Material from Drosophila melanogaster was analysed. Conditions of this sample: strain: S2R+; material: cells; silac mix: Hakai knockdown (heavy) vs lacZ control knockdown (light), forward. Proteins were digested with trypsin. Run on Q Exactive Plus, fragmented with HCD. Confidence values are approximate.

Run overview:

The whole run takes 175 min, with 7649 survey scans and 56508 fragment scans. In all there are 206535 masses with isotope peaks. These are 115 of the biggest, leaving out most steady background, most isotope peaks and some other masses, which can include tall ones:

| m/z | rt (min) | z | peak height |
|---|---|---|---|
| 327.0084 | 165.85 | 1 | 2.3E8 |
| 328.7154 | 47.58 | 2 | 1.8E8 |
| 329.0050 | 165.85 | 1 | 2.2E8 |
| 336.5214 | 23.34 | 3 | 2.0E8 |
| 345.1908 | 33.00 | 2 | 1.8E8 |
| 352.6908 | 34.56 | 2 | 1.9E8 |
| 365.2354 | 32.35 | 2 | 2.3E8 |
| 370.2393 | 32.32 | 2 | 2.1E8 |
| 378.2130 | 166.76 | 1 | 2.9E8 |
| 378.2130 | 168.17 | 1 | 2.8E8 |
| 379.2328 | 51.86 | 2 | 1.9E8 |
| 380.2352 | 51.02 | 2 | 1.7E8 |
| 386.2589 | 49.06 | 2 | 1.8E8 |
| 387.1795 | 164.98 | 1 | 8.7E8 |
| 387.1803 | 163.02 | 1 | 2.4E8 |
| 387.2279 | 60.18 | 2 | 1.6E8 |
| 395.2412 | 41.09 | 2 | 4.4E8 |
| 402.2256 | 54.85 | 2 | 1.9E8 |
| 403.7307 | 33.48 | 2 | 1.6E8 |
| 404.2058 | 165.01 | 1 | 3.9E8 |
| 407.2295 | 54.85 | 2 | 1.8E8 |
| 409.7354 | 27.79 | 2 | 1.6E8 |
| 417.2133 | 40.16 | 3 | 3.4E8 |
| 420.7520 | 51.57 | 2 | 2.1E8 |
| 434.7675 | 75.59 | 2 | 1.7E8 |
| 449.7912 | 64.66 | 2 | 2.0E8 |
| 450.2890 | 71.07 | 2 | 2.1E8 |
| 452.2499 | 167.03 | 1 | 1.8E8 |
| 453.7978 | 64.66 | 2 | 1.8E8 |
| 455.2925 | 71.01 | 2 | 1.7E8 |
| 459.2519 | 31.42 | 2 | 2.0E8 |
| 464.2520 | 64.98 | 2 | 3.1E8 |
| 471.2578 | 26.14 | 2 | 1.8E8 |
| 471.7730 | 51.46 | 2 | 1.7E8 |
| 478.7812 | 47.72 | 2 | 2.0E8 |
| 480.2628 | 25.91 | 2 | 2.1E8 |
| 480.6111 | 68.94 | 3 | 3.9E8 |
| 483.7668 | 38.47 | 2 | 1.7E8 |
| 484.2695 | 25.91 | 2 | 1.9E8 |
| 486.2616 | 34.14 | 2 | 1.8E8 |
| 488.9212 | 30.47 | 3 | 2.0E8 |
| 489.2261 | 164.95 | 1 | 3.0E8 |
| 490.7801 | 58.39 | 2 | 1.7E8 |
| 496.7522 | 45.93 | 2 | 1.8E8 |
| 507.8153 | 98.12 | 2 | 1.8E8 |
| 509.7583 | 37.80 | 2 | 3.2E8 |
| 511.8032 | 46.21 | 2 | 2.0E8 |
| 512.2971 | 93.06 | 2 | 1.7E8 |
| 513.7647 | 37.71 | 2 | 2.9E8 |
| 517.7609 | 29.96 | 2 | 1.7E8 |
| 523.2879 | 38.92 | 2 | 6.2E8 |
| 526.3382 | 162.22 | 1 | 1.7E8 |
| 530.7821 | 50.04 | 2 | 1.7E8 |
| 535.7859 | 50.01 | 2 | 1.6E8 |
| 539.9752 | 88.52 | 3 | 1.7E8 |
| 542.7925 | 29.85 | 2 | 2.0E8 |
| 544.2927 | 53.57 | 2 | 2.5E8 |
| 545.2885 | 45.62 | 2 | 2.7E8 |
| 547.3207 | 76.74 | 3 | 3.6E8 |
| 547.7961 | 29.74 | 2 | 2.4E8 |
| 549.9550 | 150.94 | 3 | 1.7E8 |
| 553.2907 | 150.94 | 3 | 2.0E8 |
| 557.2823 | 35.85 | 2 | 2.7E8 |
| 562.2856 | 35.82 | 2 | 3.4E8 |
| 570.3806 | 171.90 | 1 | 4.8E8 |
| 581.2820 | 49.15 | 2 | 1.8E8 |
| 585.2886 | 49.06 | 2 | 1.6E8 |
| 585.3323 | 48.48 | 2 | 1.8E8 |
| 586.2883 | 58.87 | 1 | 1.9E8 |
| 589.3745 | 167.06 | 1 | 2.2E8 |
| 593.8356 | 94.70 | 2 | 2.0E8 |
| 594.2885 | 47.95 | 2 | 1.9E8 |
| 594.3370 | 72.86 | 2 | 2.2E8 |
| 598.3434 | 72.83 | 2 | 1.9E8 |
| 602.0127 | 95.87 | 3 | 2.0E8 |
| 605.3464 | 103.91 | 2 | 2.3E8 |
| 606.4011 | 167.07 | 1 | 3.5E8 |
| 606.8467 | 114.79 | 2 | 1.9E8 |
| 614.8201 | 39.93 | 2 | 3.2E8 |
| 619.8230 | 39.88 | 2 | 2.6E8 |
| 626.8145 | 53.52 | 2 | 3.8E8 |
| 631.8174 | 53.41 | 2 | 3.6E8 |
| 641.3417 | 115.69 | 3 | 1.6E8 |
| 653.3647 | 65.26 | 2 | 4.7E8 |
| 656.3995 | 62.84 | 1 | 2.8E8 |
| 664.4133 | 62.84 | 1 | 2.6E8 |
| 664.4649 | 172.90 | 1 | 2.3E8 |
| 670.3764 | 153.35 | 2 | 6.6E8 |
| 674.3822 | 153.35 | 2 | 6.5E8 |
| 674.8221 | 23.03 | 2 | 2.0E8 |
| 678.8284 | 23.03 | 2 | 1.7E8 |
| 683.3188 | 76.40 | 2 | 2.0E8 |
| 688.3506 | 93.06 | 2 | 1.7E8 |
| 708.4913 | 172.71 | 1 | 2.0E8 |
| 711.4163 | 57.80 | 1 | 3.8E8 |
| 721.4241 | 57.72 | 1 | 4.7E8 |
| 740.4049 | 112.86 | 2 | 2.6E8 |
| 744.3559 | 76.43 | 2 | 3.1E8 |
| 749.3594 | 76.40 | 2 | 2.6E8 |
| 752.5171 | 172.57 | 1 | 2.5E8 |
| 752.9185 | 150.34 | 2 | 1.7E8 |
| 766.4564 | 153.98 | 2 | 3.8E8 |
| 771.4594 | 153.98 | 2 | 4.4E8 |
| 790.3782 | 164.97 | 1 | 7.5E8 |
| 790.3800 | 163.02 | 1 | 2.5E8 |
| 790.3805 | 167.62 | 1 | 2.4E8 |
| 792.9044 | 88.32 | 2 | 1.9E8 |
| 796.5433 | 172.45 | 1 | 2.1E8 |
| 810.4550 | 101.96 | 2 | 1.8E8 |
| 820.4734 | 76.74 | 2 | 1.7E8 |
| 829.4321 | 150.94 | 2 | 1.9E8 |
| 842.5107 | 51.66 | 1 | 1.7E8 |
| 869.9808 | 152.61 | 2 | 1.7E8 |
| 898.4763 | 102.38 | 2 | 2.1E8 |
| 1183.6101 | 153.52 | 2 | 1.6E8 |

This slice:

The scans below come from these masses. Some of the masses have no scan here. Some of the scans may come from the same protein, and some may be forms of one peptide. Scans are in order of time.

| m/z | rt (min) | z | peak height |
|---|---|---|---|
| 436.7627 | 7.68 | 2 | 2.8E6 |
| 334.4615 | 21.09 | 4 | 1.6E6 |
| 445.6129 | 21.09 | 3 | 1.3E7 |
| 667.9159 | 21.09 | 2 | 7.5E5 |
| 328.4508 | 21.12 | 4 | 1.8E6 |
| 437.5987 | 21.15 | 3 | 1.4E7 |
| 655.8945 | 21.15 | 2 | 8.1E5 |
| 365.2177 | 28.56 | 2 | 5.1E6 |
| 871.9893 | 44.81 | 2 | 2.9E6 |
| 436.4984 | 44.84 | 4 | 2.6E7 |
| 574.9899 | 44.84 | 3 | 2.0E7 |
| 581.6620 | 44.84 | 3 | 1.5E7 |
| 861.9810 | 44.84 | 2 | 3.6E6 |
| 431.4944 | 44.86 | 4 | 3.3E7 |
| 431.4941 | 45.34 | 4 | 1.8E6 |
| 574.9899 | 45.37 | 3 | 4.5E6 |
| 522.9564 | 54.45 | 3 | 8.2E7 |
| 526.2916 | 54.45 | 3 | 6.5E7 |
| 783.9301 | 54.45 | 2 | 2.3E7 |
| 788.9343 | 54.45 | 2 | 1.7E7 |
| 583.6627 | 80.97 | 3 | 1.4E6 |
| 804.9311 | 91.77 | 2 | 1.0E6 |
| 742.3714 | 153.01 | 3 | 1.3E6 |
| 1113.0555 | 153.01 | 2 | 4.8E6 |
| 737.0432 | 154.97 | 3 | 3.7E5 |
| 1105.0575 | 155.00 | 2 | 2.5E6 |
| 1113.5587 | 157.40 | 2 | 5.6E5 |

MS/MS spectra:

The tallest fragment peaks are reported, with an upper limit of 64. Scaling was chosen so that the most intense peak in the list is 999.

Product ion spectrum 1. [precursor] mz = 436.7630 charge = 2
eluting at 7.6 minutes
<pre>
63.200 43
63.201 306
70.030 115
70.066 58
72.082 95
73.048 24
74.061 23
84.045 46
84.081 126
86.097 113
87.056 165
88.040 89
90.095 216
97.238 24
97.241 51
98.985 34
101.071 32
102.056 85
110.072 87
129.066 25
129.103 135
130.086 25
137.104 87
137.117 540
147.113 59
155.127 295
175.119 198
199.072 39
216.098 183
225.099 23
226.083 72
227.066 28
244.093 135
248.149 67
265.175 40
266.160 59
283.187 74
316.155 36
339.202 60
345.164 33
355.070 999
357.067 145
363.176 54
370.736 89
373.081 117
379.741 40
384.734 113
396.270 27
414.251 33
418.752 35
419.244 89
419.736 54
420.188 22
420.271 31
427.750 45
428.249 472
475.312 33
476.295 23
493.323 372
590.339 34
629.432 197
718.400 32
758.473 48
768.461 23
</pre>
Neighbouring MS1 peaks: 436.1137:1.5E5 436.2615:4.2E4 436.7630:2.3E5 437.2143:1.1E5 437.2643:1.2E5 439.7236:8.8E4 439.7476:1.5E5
Peak assignments: y1-18 (137.117), precursor-17(2+) (428.249), y4 (493.323), y1 (155.127), y5 (629.432), a2 (216.098), a1 (87.056), b2 (244.093), L/I immonium (86.097), y6-18(2+) (370.736), E immonium (102.056), y2 (283.187), b2-18 (226.083), int PLQ (339.202), y2-17 (266.160), P immonium (70.066), b3-17 (363.176), y6 (758.473), E-18 immonium (84.045), y2-18 (265.175), y6(2+) (379.741), b5 (590.339), y4-18 (475.312), Q immonium (101.071), b6 (718.400), b2-17 (227.066), y3 (396.270), y4-17 (476.295)
Top hit: NEK(+8)PLQK(+8)
ID confidence: 0.99

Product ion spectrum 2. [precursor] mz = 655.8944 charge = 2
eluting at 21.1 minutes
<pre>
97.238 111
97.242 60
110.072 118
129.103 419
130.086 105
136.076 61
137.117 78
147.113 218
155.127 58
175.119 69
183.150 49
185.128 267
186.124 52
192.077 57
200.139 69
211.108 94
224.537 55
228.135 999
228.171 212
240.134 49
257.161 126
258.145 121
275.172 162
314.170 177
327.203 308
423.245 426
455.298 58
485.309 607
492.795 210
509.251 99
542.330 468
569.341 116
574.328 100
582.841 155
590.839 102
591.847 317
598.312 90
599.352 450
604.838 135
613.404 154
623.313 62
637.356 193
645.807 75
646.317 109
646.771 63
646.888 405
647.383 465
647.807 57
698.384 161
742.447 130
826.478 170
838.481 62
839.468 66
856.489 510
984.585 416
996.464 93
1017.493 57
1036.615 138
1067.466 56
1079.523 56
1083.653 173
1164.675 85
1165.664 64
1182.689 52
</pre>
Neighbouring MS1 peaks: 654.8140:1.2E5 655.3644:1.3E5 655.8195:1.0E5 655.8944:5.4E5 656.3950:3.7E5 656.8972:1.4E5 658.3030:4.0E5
Peak assignments: b2 (228.135), y4 (485.309), y7 (856.489), y9(2+) (542.330), precursor-17(2+) (647.383), y10(2+) (599.352), y1-18 (129.103), y8 (984.585), precursor-18(2+) (646.888), b3 (327.203), y1 (147.113), int VK (228.171), y8(2+) (492.795), y9 (1083.653), b7 (826.478), y2 (275.172), b6 (698.384), b10(2+) (582.841), y5 (613.404), b9 (1036.615), y6 (742.447), y2-18 (257.161), y2-17 (258.145), b5 (569.341), y1-17 (130.086), y10-17(2+) (590.839), b10-17(2+) (574.328), b2-17 (211.108), b10 (1164.675), a2 (200.139), y7-17 (839.468), y7-18 (838.481), b4 (455.298)
Top hit: INVKNEKPLQK
ID confidence: 0.99

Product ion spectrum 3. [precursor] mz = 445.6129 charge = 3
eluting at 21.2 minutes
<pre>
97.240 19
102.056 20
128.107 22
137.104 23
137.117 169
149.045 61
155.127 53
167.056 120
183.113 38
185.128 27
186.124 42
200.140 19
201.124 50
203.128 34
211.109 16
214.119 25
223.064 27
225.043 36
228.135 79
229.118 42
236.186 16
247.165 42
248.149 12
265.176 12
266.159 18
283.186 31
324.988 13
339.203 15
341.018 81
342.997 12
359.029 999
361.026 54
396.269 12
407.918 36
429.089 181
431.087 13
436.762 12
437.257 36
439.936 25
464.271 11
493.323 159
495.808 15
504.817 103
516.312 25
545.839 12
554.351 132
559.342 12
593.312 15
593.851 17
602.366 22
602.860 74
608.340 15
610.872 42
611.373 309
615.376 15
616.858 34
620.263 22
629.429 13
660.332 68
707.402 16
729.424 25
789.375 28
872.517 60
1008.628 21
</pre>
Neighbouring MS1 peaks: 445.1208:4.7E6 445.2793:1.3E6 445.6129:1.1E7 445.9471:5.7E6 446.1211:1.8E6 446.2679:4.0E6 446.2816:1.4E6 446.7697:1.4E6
Against scan 2, this peptide measures about 24.04 Da heavier. Shared peaks include scan 2's b2. Moved by the same mass, divided by the ion's charge: that scan's y8 to 1008.628, y8(2+) to 504.817, y9(2+) to 554.351, y10(2+) to 611.373.
Peak assignments: y10(2+) (611.373), y1-18 (137.117), y4 (493.323), y9(2+) (554.351), y8(2+) (504.817), b2 (228.135), y10-17(2+) (602.860), y7 (872.517), y1 (155.127), y4(2+) (247.165), y10(3+) (407.918), y2 (283.186), precursor-17(3+) (439.936), int K(+8)NEK(+8) (516.312), y10-18(2+) (602.366), y8 (1008.628), E immonium (102.056), a2 (200.140), y2-17 (266.159), b2-17 (211.109), int PLQ (339.203), y8-18(2+) (495.808), y5 (629.429), y9-17(2+) (545.839), y2-18 (265.176), y7(2+) (436.762), b5-18 (559.342), y3 (396.269), int NVK(+8)N (464.271)
Top hit: INVK(+8)NEK(+8)PLQK(+8)
ID confidence: 0.99

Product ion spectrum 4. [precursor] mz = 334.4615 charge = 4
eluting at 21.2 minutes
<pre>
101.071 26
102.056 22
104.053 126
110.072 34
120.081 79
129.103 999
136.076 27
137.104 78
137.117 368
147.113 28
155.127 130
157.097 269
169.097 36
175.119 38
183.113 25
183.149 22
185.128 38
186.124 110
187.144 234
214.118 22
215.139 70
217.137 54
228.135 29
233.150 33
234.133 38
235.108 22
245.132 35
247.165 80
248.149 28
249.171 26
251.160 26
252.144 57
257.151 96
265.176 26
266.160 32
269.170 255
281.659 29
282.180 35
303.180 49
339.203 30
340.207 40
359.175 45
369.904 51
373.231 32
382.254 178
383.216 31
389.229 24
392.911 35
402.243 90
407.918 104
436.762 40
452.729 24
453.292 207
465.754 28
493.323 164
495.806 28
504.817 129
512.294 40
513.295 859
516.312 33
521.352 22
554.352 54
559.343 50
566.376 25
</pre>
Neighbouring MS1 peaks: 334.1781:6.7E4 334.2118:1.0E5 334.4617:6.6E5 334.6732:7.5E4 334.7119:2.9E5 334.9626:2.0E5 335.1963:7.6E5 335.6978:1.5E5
Same neutral mass as scan 3, at another charge and at about the same time. Shared peaks include scan 3's b2, y1, y4, y4(2+), y7(2+), y8(2+), y9(2+) and y10(3+).
Peak assignments: y1-18 (137.117), y4 (493.323), y1 (155.127), y8(2+) (504.817), y10(3+) (407.918), y4(2+) (247.165), y9(2+) (554.352), y9(3+) (369.904), b5-18 (559.343), y7(2+) (436.762), y2-17 (266.160), b2 (228.135), y2-18 (265.176), Q immonium (101.071), E immonium (102.056)
Top hit: INVK(+8)NEK(+8)PLQK(+8)
ID confidence: 0.80

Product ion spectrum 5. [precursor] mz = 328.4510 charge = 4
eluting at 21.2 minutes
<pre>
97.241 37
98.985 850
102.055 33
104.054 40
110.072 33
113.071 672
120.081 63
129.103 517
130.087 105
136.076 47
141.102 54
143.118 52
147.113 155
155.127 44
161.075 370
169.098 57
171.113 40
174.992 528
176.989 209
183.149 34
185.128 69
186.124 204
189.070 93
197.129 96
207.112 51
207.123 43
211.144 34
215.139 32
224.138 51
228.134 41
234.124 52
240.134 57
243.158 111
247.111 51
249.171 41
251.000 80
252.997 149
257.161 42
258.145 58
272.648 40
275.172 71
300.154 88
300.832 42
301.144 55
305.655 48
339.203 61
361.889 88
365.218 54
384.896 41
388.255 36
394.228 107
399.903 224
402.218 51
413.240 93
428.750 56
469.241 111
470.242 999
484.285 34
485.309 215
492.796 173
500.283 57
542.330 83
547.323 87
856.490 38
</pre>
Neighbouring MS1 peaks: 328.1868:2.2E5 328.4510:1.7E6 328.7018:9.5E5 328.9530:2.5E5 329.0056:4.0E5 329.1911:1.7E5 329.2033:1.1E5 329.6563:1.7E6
The same neutral mass as scan 2, at another charge and at about the same time. The peaks in common include that scan's b2, y1, y2, y4, y7, y8(2+) and y9(2+).
Peak assignments: y1-18 (129.103), y10(3+) (399.903), y4 (485.309), y8(2+) (492.796), y1 (147.113), y4(2+) (243.158), y1-17 (130.087), y9(3+) (361.889), y9(2+) (542.330), y2 (275.172), y2-17 (258.145), y7(2+) (428.750), y2-18 (257.161), b2 (228.134), y7 (856.490), y3 (388.255), y8-17(2+) (484.285), E immonium (102.055)
Top hit: INVKNEKPLQK
ID confidence: 0.99

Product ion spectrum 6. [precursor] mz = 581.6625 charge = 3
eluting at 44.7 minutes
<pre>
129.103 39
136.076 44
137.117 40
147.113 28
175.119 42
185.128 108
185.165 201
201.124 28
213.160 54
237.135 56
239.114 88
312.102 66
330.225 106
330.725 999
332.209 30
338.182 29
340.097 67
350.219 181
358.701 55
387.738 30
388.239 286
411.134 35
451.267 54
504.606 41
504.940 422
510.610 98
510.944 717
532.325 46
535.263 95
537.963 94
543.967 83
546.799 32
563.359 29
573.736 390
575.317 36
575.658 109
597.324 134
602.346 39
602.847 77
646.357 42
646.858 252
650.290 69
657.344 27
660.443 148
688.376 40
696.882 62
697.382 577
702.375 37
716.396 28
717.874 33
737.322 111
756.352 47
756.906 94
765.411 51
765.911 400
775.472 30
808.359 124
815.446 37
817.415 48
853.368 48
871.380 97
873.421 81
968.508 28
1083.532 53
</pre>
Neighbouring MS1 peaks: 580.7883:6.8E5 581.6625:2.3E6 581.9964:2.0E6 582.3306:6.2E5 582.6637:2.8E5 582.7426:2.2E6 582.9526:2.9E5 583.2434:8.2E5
Peak assignments: y5(2+) (330.725), y13(3+) (510.944), y12(2+) (697.382), y13(2+) (765.911), y6(2+) (388.239), y11(2+) (646.858), a2 (185.165), b3 (350.219), y5 (660.443), y10(2+) (597.324), precursor-18(3+) (575.658), y1 (185.128), y13-18(2+) (756.906), int HT (239.114), y14(3+) (543.967), int VH (237.135), b4 (451.267), b2 (213.160), b10 (1083.532), b5-18 (532.325), y12-18(2+) (688.376), y14(2+) (815.446), y9(2+) (546.799), b3-18 (332.209), y6 (775.472), int VHT (338.182), int TV (201.124), b9 (968.508)
Top hit: IVHTVTTTDDPVIR(+10)R(+10)
ID confidence: 0.99

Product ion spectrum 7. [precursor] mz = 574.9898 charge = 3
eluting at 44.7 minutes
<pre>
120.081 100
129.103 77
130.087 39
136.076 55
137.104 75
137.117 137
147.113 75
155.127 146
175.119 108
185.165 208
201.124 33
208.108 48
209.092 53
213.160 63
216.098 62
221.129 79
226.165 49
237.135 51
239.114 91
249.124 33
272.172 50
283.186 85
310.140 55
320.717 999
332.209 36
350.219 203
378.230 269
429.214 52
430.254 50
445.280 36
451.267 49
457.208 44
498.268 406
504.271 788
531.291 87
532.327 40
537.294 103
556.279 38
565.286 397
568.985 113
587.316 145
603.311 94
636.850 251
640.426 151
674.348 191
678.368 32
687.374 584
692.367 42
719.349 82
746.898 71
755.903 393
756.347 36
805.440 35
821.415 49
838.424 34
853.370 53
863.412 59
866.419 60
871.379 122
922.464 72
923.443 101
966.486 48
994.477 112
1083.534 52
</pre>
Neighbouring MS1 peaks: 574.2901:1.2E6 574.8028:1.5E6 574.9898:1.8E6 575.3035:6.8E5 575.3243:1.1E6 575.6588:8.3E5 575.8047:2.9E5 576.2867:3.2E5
Relative to scan 6, the neutral mass is about 20.02 Da lighter. Recurring here: that scan's b2, b3, b4 and b10. Shifted by that mass, divided by the ion's charge: that scan's y5 to 640.426, y5(2+) to 320.717, y6(2+) to 378.230, y10(2+) to 587.316, y11(2+) to 636.850.
Peak assignments: y5(2+) (320.717), y13(3+) (504.271), y12(2+) (687.374), y13(2+) (755.903), y6(2+) (378.230), y11(2+) (636.850), a2 (185.165), b3 (350.219), y5 (640.426), y10(2+) (587.316), precursor-18(3+) (568.985), y1 (175.119), y14(3+) (537.294), int HT (239.114), y13-18(2+) (746.898), b2 (213.160), b10 (1083.534), int VH (237.135), b4 (451.267), b5-18 (532.327), b3-18 (332.209), y14(2+) (805.440), int TV (201.124), y12-18(2+) (678.368)
Top hit: IVHTVTTTDDPVIRR
ID confidence: 0.99

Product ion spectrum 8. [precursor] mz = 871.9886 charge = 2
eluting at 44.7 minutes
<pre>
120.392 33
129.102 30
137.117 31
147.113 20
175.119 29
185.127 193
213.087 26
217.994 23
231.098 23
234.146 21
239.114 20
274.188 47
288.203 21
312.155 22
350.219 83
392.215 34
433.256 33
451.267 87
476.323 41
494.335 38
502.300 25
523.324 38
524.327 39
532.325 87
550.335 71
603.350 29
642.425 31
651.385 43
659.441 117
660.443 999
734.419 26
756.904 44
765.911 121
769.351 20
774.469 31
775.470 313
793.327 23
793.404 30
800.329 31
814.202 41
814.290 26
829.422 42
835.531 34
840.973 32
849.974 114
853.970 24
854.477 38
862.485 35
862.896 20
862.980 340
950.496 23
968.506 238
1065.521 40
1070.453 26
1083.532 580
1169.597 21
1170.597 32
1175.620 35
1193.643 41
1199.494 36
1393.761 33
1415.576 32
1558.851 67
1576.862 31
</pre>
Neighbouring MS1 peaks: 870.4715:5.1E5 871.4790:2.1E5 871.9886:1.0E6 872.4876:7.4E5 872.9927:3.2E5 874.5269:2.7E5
Same neutral mass as scan 6, in a different charge state and at about the same time. The peaks in common include that scan's b3, b4, b9, b10, y1, y5, y6 and y13(2+).
Peak assignments: y5 (660.443), b10 (1083.532), precursor-18(2+) (862.980), y6 (775.470), b9 (968.506), y1 (185.127), y13(2+) (765.911), b4 (451.267), b5-18 (532.325), b3 (350.219), b5 (550.335), b14 (1558.851), y13-18(2+) (756.904), b6 (651.385), y10 (1193.643), int PVIR(+10) (476.323), b10-18 (1065.521), y10-18 (1175.620), b4-18 (433.256), y12 (1393.761), int DP (213.087), b7-18 (734.419), b9-18 (950.496), int DPV (312.155), int HT (239.114)
Top hit: IVHTVTTTDDPVIR(+10)R(+10)
ID confidence: 0.99

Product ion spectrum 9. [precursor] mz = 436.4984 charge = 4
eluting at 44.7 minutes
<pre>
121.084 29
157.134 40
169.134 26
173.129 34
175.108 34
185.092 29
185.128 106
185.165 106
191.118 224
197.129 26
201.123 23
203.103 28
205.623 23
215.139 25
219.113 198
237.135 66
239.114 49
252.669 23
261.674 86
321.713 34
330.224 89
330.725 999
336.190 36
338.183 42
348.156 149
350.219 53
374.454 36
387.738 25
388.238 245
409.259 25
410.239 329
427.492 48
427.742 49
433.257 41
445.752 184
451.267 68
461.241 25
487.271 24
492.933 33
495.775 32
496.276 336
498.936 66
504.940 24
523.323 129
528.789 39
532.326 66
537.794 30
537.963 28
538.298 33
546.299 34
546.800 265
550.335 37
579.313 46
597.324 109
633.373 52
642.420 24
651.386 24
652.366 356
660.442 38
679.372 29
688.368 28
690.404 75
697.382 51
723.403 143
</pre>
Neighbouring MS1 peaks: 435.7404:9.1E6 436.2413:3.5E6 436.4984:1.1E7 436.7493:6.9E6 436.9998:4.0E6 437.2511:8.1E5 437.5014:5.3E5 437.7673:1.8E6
The same neutral mass as scan 6, at another charge and at about the same time. Shared peaks include that scan's b4, y1, y5, y5(2+), y6(2+), y9(2+), y10(2+) and y12(2+).
Peak assignments: y5(2+) (330.725), y8(2+) (496.276), y9(2+) (546.800), y6(2+) (388.238), y7(2+) (445.752), y10(2+) (597.324), y1 (185.128), a2 (185.165), b4 (451.267), b5-18 (532.326), int VH (237.135), b3 (350.219), b6-18 (633.373), y12(2+) (697.382), int HT (239.114), int VHT (338.183), b4-18 (433.257), y5 (660.442), b5 (550.335), int TV-28 (173.129), int TT-28 (175.108), y9-18(2+) 13C (538.298), y9-18(2+) (537.794), int TT-18 (185.092), int TT (203.103), int PV-28 (169.134), int PV (197.129), y8-18(2+) (487.271), b6 (651.386), int TV (201.123)
Top hit: IVHTVTTTDDPVIR(+10)R(+10)
ID confidence: 0.99

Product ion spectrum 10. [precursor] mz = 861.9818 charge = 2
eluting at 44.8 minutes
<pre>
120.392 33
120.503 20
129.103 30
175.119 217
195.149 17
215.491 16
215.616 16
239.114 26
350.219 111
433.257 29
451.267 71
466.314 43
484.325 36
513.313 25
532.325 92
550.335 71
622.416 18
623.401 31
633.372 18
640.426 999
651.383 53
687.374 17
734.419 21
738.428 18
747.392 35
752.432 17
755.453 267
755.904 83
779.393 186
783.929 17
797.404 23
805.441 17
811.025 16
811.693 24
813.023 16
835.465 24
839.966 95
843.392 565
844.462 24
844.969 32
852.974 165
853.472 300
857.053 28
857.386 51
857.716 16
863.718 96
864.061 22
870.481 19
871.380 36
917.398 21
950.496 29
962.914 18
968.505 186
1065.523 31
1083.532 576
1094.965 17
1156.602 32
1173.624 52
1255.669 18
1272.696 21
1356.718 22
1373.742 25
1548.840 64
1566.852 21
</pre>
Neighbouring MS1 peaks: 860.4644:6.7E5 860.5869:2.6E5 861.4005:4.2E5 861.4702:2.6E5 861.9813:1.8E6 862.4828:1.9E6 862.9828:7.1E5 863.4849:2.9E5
Same neutral mass as scan 7, at another charge and at about the same time. The peaks in common include scan 7's b3, b4, b10, y1, y5, y12(2+), y13(2+) and y14(2+).
Peak assignments: y5 (640.426), b10 (1083.532), b8 (853.472), y6 (755.453), y1 (175.119), b9 (968.505), precursor-18(2+) (852.974), b3 (350.219), b5-18 (532.325), y13(2+) (755.904), b4 (451.267), b5 (550.335), b14 (1548.840), b6 (651.383), y10 (1173.624), int PVIR (466.314), y13-17(2+) (747.392), y10-17 (1156.602), y5-17 (623.401), b10-18 (1065.523), b9-18 (950.496), b4-18 (433.257), int HT (239.114), y12 (1373.742), b8-18 (835.465), y12-17 (1356.718), b7-18 (734.419), y11 (1272.696), y7 (870.481), y11-17 (1255.669), y6-17 (738.428), b6-18 (633.372), y12(2+) (687.374), y14(2+) (805.441), b7 (752.432), b2-18 (195.149)
Top hit: IVHTVTTTDDPVIRR
ID confidence: 0.99

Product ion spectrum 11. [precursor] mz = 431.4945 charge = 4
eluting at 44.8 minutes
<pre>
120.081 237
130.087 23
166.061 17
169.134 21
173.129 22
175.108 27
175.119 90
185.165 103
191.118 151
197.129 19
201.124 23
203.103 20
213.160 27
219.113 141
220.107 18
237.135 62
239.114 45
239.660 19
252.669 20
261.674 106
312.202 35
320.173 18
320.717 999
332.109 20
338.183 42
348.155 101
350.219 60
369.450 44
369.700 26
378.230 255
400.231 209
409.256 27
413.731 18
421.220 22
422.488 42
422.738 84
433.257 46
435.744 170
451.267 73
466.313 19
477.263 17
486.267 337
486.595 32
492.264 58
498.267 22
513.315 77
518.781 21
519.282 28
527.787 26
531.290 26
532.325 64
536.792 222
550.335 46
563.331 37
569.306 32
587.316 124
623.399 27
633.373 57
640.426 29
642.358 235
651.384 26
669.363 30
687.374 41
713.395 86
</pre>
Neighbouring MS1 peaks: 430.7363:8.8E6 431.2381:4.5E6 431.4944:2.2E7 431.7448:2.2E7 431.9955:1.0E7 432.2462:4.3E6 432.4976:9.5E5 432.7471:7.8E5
Same neutral mass as scan 10, in a different charge state and at about the same time. Shared peaks include that scan's b3, b4, b5, b6, y1, y5 and y12(2+).
Peak assignments: y5(2+) (320.717), y8(2+) (486.267), y6(2+) (378.230), y9(2+) (536.792), y7(2+) (435.744), y10(2+) (587.316), a2 (185.165), y1 (175.119), b4 (451.267), b5-18 (532.325), int VH (237.135), b3 (350.219), b6-18 (633.373), b4-18 (433.257), b5 (550.335), int HT (239.114), int VHT (338.183), y12(2+) (687.374), y5-17(2+) (312.202), y5 (640.426), int TT-28 (175.108), b2 (213.160), y5-17 (623.399), b6 (651.384), y9-18(2+) (527.787), int TV (201.124), int TV-28 (173.129), int PV-28 (169.134), int TDD (332.109), int TT (203.103), int PV (197.129), int PVIR (466.313), int VHT-18 (320.173), y8-18(2+) (477.263)
Top hit: IVHTVTTTDDPVIRR
ID confidence: 0.99
Probably mixed in: FAEIPQR/2 at m/z 430.74, with b2 (219.113), b3 (348.155), y3 (400.231), y4 (513.315), y5 (642.358), y6 (713.395)

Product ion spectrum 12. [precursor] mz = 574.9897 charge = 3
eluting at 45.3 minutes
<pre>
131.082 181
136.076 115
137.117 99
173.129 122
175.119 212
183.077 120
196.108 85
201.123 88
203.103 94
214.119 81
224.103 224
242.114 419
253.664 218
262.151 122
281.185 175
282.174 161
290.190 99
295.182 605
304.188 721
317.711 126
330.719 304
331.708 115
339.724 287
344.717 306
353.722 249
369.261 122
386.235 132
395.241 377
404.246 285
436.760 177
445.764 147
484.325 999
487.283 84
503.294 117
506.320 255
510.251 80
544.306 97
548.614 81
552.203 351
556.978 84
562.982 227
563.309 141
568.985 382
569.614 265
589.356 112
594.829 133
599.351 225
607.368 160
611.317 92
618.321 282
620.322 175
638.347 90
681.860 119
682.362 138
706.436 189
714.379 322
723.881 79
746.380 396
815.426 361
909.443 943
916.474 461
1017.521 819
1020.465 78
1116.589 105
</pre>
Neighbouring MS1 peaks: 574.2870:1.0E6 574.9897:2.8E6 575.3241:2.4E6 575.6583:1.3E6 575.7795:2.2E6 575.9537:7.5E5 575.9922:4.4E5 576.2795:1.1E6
Peak assignments: y4 (484.325), y9 (1017.521), b5(2+) (304.188), b5-18(2+) (295.182), y8 (916.474), precursor-18(3+) (568.985), b7-18(2+) (395.241), y7 (815.426), y6 (714.379), b6-18(2+) (344.717), b7(2+) (404.246), b4 (506.320), b6(2+) (353.722), y5 (599.351), b4(2+) (253.664), y1 (175.119), b6 (706.436), b11(2+) (620.322), b5 (607.368), b8-18(2+) (445.764), b3 (369.261), int TV-28 (173.129), b5-18 (589.356), y10 (1116.589), int TT (203.103), b11-18(2+) (611.317), int TV (201.123)
Top hit: RIVHTVTTTDDPVIR
ID confidence: 0.99

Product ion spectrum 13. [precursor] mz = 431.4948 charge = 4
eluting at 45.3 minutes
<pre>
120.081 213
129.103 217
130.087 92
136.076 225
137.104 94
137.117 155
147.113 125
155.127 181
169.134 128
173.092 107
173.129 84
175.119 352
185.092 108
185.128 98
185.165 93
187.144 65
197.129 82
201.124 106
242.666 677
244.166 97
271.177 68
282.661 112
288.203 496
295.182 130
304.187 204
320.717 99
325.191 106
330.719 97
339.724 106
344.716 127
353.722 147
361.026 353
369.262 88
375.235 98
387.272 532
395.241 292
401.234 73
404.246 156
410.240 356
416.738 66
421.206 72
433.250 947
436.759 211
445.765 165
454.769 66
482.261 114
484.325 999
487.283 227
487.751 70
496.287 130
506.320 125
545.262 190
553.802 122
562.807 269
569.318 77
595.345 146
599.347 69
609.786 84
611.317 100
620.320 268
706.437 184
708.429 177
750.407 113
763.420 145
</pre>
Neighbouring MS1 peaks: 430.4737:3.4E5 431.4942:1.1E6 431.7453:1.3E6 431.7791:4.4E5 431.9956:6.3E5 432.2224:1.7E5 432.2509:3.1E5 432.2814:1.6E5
The same neutral mass as scan 12, in a different charge state and at about the same time. Shared peaks include scan 12's b5(2+), b6, b6(2+), b7(2+), b11(2+), y1, y4 and y5.
Peak assignments: y4 (484.325), y4(2+) (242.666), y3 (387.272), y2 (288.203), y1 (175.119), b7-18(2+) (395.241), b10(2+) (562.807), b11(2+) (620.320), b5(2+) (304.187), b6 (706.437), b8-18(2+) (445.765), b7(2+) (404.246), b6(2+) (353.722), b9-18(2+) (496.287), b5-18(2+) (295.182), int PV-28 (169.134), b6-18(2+) (344.716), b4 (506.320), b10-18(2+) (553.802), int TV (201.124), b11-18(2+) (611.317), b3 (369.262), int TV-28 (173.129), int PV (197.129), y5 (599.347), y2-17 (271.177), b8(2+) (454.769)
Top hit: RIVHTVTTTDDPVIR
ID confidence: 0.99

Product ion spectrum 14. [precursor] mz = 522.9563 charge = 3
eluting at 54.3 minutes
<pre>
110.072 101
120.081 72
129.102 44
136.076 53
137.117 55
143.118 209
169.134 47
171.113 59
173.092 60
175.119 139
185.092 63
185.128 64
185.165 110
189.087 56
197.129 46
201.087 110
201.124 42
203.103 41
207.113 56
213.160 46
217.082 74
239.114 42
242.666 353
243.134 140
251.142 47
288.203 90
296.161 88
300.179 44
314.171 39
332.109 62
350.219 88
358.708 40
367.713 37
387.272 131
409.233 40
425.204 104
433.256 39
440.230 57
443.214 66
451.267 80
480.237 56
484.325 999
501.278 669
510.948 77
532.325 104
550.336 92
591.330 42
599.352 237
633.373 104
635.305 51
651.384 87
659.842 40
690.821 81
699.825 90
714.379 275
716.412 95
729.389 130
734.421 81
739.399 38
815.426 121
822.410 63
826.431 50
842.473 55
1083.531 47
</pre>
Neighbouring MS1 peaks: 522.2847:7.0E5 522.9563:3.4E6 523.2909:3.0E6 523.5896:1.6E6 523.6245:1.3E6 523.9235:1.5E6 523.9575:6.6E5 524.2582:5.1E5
Against scan 12, this peptide measures about 156.10 Da lighter. The peaks in common include scan 12's y1, y4, y5, y6 and y7. Shifted by that mass: that scan's b3 to 213.160 (b2 here), b4 to 350.219 (b3 here), b5 to 451.267 (b4 here), b6 to 550.336 (b5 here).
Peak assignments: y4 (484.325), y4(2+) (242.666), y6 (714.379), y5 (599.352), y1 (175.119), y3 (387.272), y7 (815.426), a2 (185.165), b5-18 (532.325), b6-18 (633.373), H immonium (110.072), b5 (550.336), y2 (288.203), b3 (350.219), b6 (651.384), b7-18 (734.421), b4 (451.267), int TD (217.082), int TT-18 (185.092), int TDD (332.109), int TD-28 (189.087), b10 (1083.531), int PV-28 (169.134), b2 (213.160), int PV (197.129), y5(2+) (300.179), int HT (239.114), int TV (201.124), int TT (203.103), b4-18 (433.256), b7-18(2+) (367.713)
Top hit: IVHTVTTTDDPVIR
ID confidence: 0.99

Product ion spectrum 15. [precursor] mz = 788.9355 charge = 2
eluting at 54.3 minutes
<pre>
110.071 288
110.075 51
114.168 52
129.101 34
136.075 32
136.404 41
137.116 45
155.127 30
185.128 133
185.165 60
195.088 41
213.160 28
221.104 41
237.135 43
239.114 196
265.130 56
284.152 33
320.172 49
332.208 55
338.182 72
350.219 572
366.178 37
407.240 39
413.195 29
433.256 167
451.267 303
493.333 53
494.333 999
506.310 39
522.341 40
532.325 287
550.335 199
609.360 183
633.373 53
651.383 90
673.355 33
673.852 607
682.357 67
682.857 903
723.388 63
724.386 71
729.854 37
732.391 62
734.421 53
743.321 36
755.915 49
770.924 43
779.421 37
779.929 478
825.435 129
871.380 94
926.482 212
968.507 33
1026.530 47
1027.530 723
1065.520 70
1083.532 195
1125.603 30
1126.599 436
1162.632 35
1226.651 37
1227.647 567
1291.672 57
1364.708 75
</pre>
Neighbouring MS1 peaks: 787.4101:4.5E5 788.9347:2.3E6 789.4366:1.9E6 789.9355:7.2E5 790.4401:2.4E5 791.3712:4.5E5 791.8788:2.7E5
Against scan 14, this peptide measures about 10.01 Da heavier. Shared peaks include scan 14's b2, b3, b4, b5, b6 and b10. Shifted by that mass: scan 14's y1 to 185.128, y4 to 494.333, y5 to 609.360, y6 to 724.386, y7 to 825.435.
Peak assignments: y4 (494.333), y12(2+) (682.857), y9 (1027.530), y12-18(2+) (673.852), b3 (350.219), y11 (1227.647), precursor-18(2+) (779.929), y10 (1126.599), b4 (451.267), H immonium (110.071), b5-18 (532.325), y8 (926.482), b5 (550.335), int HT (239.114), b10 (1083.532), y5 (609.360), b4-18 (433.256), y1 (185.128), y7 (825.435), b6 (651.383), y12 (1364.708), int VHT (338.182), y6 (724.386), b10-18 (1065.520), y13-18(2+) (723.388), y13(2+) (732.391), a2 (185.165), b3-18 (332.208), b7-18 (734.421), b6-18 (633.373), int VHT-18 (320.172), int VH (237.135), int HT-18 (221.104), a5 (522.341), b9 (968.507), b2 (213.160)
Top hit: IVHTVTTTDDPVIR(+10)
ID confidence: 0.99

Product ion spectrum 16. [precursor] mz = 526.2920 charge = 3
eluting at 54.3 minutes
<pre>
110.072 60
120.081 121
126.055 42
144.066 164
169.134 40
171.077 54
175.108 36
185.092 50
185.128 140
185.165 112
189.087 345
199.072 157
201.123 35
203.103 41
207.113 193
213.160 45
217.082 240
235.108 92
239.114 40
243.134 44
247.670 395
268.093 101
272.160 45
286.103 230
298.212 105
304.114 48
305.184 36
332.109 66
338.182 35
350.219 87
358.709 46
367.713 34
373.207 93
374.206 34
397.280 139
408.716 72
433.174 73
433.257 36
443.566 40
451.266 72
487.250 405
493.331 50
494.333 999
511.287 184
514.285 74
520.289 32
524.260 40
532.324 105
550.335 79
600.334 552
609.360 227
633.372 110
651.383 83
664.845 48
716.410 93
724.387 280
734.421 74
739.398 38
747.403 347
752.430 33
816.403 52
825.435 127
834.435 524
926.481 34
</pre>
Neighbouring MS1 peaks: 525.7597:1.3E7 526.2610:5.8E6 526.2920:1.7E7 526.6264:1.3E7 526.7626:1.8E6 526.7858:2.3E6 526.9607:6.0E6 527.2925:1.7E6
Same neutral mass as scan 15, at another charge and at about the same time. Recurring here: scan 15's b5, b6, y1, y4, y5, y6, y7 and y8.
Peak assignments: y4 (494.333), y4(2+) (247.670), int TD-28 (189.087), y6 (724.387), int TD (217.082), y5 (609.360), int TD-18 (199.072), y1 (185.128), y3 (397.280), y7 (825.435), a2 (185.165), b6-18 (633.372), y2 (298.212), b5-18 (532.324), b3 (350.219), b6 (651.383), b5 (550.335), b7-18 (734.421), b4 (451.266), int TDD (332.109), H immonium (110.072), int TT-18 (185.092), b2 (213.160), int TT (203.103), int HT (239.114), b4-18 (433.257), int TT-28 (175.108), y5(2+) (305.184), int TV (201.123), int VHT (338.182), b7-18(2+) (367.713), y8 (926.481), b7 (752.430), precursor-18(3+) (520.289)
Top hit: IVHTVTTTDDPVIR(+10)
ID confidence: 0.99

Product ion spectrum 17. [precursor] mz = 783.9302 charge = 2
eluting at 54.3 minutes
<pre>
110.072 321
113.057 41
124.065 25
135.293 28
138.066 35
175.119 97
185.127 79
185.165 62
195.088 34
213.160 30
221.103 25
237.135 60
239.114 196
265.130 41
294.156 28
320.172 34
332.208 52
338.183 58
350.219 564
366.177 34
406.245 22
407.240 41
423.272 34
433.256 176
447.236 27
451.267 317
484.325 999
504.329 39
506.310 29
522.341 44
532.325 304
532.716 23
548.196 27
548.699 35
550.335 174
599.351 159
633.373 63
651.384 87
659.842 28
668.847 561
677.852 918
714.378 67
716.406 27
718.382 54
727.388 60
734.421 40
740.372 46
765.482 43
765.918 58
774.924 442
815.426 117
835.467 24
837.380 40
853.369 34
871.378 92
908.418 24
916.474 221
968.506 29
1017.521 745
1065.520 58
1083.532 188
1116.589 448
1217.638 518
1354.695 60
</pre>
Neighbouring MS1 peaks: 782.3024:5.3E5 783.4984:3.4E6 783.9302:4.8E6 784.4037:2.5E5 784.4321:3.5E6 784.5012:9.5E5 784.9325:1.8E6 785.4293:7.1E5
Same neutral mass as scan 14, at another charge and at about the same time. Shared peaks include scan 14's b5, b6, b10, y1, y4, y5, y6 and y7.
Peak assignments: y4 (484.325), y12(2+) (677.852), y9 (1017.521), b3 (350.219), y12-18(2+) (668.847), y11 (1217.638), y10 (1116.589), precursor-18(2+) (774.924), H immonium (110.072), b4 (451.267), b5-18 (532.325), y8 (916.474), int HT (239.114), b10 (1083.532), b4-18 (433.256), b5 (550.335), y5 (599.351), y7 (815.426), y1 (175.119), b6 (651.384), y6 (714.378), b6-18 (633.373), a2 (185.165), y12 (1354.695), int VH (237.135), y13(2+) (727.388), int VHT (338.183), b10-18 (1065.520), y13-18(2+) (718.382), b3-18 (332.208), a5 (522.341), b7-18 (734.421), int VHT-18 (320.172), a4 (423.272), b2 (213.160), b9 (968.506), int HT-18 (221.103), b8-18 (835.467)
Top hit: IVHTVTTTDDPVIR
ID confidence: 0.99

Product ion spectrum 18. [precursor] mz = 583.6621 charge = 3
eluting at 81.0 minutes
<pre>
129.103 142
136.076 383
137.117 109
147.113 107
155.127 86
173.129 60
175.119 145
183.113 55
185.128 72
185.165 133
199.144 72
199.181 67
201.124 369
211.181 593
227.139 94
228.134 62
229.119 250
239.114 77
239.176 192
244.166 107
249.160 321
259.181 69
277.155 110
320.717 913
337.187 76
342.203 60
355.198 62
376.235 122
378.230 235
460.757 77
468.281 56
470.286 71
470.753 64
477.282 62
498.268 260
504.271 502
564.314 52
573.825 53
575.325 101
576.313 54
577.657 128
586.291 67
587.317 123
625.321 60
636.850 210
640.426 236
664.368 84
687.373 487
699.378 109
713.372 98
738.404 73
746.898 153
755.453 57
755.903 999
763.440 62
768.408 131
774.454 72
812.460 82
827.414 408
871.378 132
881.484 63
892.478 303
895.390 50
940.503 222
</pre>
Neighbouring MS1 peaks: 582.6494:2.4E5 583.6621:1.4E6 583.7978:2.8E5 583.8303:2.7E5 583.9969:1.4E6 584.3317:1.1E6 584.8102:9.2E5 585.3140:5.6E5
Relative to scan 10, this peptide measures about 26.02 Da heavier. Recurring here: scan 10's y1, y5, y6, y12(2+) and y13(2+). Moved by the same mass: scan 10's b3 to 376.235, b4 to 477.282.
Peak assignments: y13(2+) (755.903), y5(2+) (320.717), a2 (211.181), y13(3+) (504.271), y12(2+) (687.373), int TV (201.124), y5 (640.426), y6(2+) (378.230), y11(2+) (636.850), b2 (239.176), y13-18(2+) (746.898), y1 (175.119), precursor-18(3+) (577.657), y10(2+) (587.317), b3 (376.235), int HT (239.114), b4 (477.282), int TV-28 (173.129), y6 (755.453), int TV-18 (183.113)
Top hit: (+26)-IVHTVTTTDDPVIRR
ID confidence: 0.80

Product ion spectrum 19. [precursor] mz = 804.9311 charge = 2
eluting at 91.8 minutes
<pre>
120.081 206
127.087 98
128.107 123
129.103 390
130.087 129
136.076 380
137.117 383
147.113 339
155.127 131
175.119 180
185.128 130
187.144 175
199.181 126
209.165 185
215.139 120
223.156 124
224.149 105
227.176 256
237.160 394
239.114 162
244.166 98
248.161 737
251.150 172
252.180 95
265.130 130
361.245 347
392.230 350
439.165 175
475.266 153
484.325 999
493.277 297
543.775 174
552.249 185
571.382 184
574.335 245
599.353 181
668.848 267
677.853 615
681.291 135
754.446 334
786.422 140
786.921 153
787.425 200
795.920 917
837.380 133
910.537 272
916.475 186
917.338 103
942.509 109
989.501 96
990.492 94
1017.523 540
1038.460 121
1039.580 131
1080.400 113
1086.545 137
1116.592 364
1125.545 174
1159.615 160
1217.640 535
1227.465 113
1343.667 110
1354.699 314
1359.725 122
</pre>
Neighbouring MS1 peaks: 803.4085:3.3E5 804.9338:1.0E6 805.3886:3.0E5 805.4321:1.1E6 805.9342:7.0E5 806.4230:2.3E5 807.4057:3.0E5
Compared with scan 14, the neutral mass is about 42.00 Da heavier. Recurring here: scan 14's y1, y4 and y5. Moved by the same mass: scan 14's b3 to 392.230, b4 to 493.277, b10 to 1125.545.
Peak assignments: y4 (484.325), y12(2+) (677.853), y9 (1017.523), y11 (1217.640), b2-18 (237.160), y10 (1116.592), b3 (392.230), y12 (1354.699), b4 (493.277), y12-18(2+) (668.848), a2 (227.176), b5-18 (574.335), y8 (916.475), y5 (599.353), y1 (175.119), b10 (1125.545), int HT (239.114), b4-18 (475.266), a1 (128.107)
Top hit: (ac)-IVHTVTTTDDPVIR
ID confidence: 0.80

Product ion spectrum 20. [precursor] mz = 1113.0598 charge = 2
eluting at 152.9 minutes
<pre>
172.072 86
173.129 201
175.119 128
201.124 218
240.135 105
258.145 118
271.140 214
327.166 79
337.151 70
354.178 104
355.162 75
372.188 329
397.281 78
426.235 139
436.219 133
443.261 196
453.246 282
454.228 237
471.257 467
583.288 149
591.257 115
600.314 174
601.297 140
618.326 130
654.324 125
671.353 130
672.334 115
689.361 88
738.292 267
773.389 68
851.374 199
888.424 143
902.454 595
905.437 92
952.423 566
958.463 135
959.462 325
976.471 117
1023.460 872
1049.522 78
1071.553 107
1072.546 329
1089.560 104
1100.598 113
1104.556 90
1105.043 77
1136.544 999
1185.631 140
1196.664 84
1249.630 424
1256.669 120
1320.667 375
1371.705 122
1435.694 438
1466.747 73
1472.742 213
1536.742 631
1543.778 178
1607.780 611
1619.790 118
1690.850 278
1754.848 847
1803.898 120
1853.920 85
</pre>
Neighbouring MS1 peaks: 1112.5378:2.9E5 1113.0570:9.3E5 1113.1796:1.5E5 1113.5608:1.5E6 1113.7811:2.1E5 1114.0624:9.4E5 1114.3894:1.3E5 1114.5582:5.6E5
Peak assignments: y9 (1136.544), y8 (1023.460), y15 (1754.848), y13 (1536.742), y14 (1607.780), y7 (952.423), b5 (471.257), y12 (1435.694), y10 (1249.630), y11 (1320.667), b4 (372.188), y9-64 (1072.546), y8-64 (959.462), b5-18 (453.246), y15-64 (1690.850), y5 (738.292), b5-17 (454.228), b2 (201.124), int VGN (271.140), y13-64 (1472.742), a2 (173.129), y6 (851.374), a5 (443.261), y14-64 (1543.778), b6-18 (600.314), y7-64 (888.424), b6-17 (601.297), y10-64 (1185.631), b10-18 (958.463), b7-18 (671.353), b6 (618.326), y1 (175.119), y12-64 (1371.705), y11-64 (1256.669), b3 (258.145), b10 (976.471), b7-17 (672.334), y4 (591.257), b11-18 (1071.553), b3-18 (240.135), b4-18 (354.178), b11 (1089.560), b9 (905.437), b7 (689.361), int GN (172.072), y16 (1853.920), b4-17 (355.162), b8-17 (773.389)
Top hit: TVGNVFATDAILATIM(ox)C(nem)STR
ID confidence: 0.90

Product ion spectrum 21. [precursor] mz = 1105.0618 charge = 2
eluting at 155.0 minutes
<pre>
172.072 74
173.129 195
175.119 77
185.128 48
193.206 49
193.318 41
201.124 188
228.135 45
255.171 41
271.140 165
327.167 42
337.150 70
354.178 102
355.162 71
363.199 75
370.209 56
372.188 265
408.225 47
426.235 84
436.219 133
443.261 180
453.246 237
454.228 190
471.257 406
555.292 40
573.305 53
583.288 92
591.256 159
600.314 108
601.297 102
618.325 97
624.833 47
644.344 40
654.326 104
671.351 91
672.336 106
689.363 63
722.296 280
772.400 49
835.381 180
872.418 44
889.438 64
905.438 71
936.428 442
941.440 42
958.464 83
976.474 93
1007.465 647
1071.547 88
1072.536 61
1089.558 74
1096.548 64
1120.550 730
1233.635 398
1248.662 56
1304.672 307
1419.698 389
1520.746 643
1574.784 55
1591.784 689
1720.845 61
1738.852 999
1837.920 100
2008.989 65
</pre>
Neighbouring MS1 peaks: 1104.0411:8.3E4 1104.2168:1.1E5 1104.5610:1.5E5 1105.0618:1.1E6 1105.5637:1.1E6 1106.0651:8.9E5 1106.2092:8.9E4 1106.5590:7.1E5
Compared with scan 20, the neutral mass is about 16.00 Da lighter. Recurring here: that scan's b5, b6, b7, b9, b10, b11, y1 and y4. Shifted by that mass: scan 20's y5 to 722.296, y6 to 835.381, y7 to 936.428, y8 to 1007.465, y9 to 1120.550.
Peak assignments: y15 (1738.852), y9 (1120.550), y14 (1591.784), y8 (1007.465), y13 (1520.746), y7 (936.428), b5 (471.257), y10 (1233.635), y12 (1419.698), y11 (1304.672), y5 (722.296), b4 (372.188), b5-18 (453.246), a2 (173.129), b5-17 (454.228), b2 (201.124), y6 (835.381), a5 (443.261), int VGN (271.140), y4 (591.256), b6-18 (600.314), b7-17 (672.336), b4-18 (354.178), b6-17 (601.297), y16 (1837.920), b6 (618.325), b10 (976.474), b7-18 (671.351), b11-18 (1071.547), b10-18 (958.464), y1 (175.119), y3 (363.199), b11 (1089.558), int GN (172.072), b4-17 (355.162), b9 (905.438), y18 (2008.989), precursor-17(2+) (1096.548), b7 (689.363), y15-18 (1720.845), b11-17 (1072.536), int VGNV (370.209), b8-18 (772.400), int AI (185.128)
Top hit: TVGNVFATDAILATIMC(nem)STR
ID confidence: 0.99

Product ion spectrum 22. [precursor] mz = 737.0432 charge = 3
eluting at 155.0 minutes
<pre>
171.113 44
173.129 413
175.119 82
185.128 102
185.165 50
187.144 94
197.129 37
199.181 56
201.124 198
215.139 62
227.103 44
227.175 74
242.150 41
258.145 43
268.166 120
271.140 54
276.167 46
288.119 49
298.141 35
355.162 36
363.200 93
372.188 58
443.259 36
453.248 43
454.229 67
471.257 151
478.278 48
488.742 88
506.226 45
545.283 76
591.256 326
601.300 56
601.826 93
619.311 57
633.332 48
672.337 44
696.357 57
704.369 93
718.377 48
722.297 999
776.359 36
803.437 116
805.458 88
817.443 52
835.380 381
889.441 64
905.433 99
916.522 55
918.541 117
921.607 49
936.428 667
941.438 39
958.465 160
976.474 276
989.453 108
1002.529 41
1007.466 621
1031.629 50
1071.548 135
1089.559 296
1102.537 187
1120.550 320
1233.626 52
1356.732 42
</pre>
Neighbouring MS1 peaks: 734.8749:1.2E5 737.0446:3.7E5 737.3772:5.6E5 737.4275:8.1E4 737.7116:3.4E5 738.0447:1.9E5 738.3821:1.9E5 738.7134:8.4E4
Same neutral mass as scan 21, at another charge and at about the same time. Recurring here: scan 21's y3, y4, y5, y6, y7, y8, y9 and y10.
Peak assignments: y5 (722.297), y7 (936.428), y8 (1007.466), a2 (173.129), y6 (835.380), y4 (591.256), y9 (1120.550), b11 (1089.559), b10 (976.474), b2 (201.124), y9-18 (1102.537), b10-18 (958.465), b5 (471.257), b11-18 (1071.548), y8-18 (989.453), int AI (185.128), b9 (905.433), int TI-28 (187.144), y3 (363.200), y1 (175.119), int IL (227.175), b5-17 (454.229), int TI (215.139), b4 (372.188), b6-17 (601.300), int IL-28 (199.181), int VGN (271.140), y10 (1233.626), int ATD (288.119), y2 (276.167), b7-17 (672.337), b3 (258.145), b5-18 (453.248), int TI-18 (197.129), a5 (443.259), b4-17 (355.162)
Top hit: TVGNVFATDAILATIMC(nem)STR
ID confidence: 0.99

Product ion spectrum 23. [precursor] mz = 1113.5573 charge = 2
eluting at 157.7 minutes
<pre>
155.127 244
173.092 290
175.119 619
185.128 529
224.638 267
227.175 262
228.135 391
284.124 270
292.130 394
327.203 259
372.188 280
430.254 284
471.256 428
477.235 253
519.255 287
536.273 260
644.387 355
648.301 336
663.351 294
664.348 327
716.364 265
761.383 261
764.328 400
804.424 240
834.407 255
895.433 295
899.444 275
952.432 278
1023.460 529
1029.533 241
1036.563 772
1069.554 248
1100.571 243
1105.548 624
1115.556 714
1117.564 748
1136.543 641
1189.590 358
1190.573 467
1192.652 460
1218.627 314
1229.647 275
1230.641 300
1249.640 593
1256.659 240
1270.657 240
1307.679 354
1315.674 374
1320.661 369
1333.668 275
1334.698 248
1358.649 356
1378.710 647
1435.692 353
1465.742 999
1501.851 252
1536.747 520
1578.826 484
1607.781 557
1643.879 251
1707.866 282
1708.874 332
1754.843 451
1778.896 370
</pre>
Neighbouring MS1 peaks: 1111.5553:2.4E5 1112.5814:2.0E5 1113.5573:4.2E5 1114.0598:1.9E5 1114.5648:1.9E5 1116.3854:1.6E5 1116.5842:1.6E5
Peak assignments: y9 (1136.543), y1 (175.119), y10 (1249.640), y14 (1607.781), y8 (1023.460), y13 (1536.747), y15 (1754.843), b5 (471.256), y11 (1320.661), y12 (1435.692), b4 (372.188), y7 (952.432), b13-17 (1256.659)
Top hit: TVGNVFATDAILATIM(ox)C(nem)STR with an M+1 precursor
ID confidence: 0.99

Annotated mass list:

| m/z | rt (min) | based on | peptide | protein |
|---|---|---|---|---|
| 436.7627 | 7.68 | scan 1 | NEK(+8)PLQK(+8) | eIF3d1 (or a close relative) |
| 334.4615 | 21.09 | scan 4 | INVK(+8)NEK(+8)PLQK(+8) (uncertain) | eIF3d1, if the peptide is right |
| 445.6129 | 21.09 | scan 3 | INVK(+8)NEK(+8)PLQK(+8) | eIF3d1 |
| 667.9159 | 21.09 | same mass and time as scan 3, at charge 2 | INVK(+8)NEK(+8)PLQK(+8) | eIF3d1 |
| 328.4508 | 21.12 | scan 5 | INVKNEKPLQK | eIF3d1 |
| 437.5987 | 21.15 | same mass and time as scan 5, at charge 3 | INVKNEKPLQK | eIF3d1 |
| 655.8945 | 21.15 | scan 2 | INVKNEKPLQK | eIF3d1 |
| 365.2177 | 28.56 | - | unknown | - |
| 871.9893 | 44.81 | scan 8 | IVHTVTTTDDPVIR(+10)R(+10) | eIF3d1 |
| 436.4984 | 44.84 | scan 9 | IVHTVTTTDDPVIR(+10)R(+10) | eIF3d1 |
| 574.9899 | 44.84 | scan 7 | IVHTVTTTDDPVIRR | eIF3d1 |
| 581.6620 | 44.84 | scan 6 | IVHTVTTTDDPVIR(+10)R(+10) | eIF3d1 |
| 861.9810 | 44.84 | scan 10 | IVHTVTTTDDPVIRR | eIF3d1 |
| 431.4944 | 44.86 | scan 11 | IVHTVTTTDDPVIRR | eIF3d1 |
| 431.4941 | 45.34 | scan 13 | RIVHTVTTTDDPVIR | eIF3d1 |
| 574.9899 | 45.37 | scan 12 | RIVHTVTTTDDPVIR | eIF3d1 |
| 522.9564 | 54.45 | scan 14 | IVHTVTTTDDPVIR | eIF3d1 |
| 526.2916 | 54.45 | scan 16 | IVHTVTTTDDPVIR(+10) | eIF3d1 |
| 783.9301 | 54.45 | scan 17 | IVHTVTTTDDPVIR | eIF3d1 |
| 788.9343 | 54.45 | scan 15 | IVHTVTTTDDPVIR(+10) | eIF3d1 |
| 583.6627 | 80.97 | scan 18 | (+26)-IVHTVTTTDDPVIRR (uncertain) | eIF3d1, if the peptide is right |
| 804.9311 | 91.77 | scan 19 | (ac)-IVHTVTTTDDPVIR (uncertain) | eIF3d1, if the peptide is right |
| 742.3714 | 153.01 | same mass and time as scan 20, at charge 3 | TVGNVFATDAILATIM(ox)C(nem)STR | eIF3d1 |
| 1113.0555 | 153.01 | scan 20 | TVGNVFATDAILATIM(ox)C(nem)STR | eIF3d1 |
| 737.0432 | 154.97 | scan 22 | TVGNVFATDAILATIMC(nem)STR | eIF3d1 |
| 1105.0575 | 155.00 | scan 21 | TVGNVFATDAILATIMC(nem)STR | eIF3d1 |
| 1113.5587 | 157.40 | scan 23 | TVGNVFATDAILATIM(ox)C(nem)STR with an M+1 precursor | eIF3d1 |

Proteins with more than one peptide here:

- Scans 1, 2, 3, 5, 6, 7, 8, 9, 10, 11, 12, 13, 14, 15, 16, 17, 20, 21, 22 and 23: 6 peptides of Eukaryotic translation initiation factor 3 subunit D-1 (eIF3d1, Q9VCK0). These scans cover residues 215-225, 228-243 and 247-266 of its 560 residues. 1 of the peptides could also come from a close relative. Scans 4, 18 and 19 may belong here too.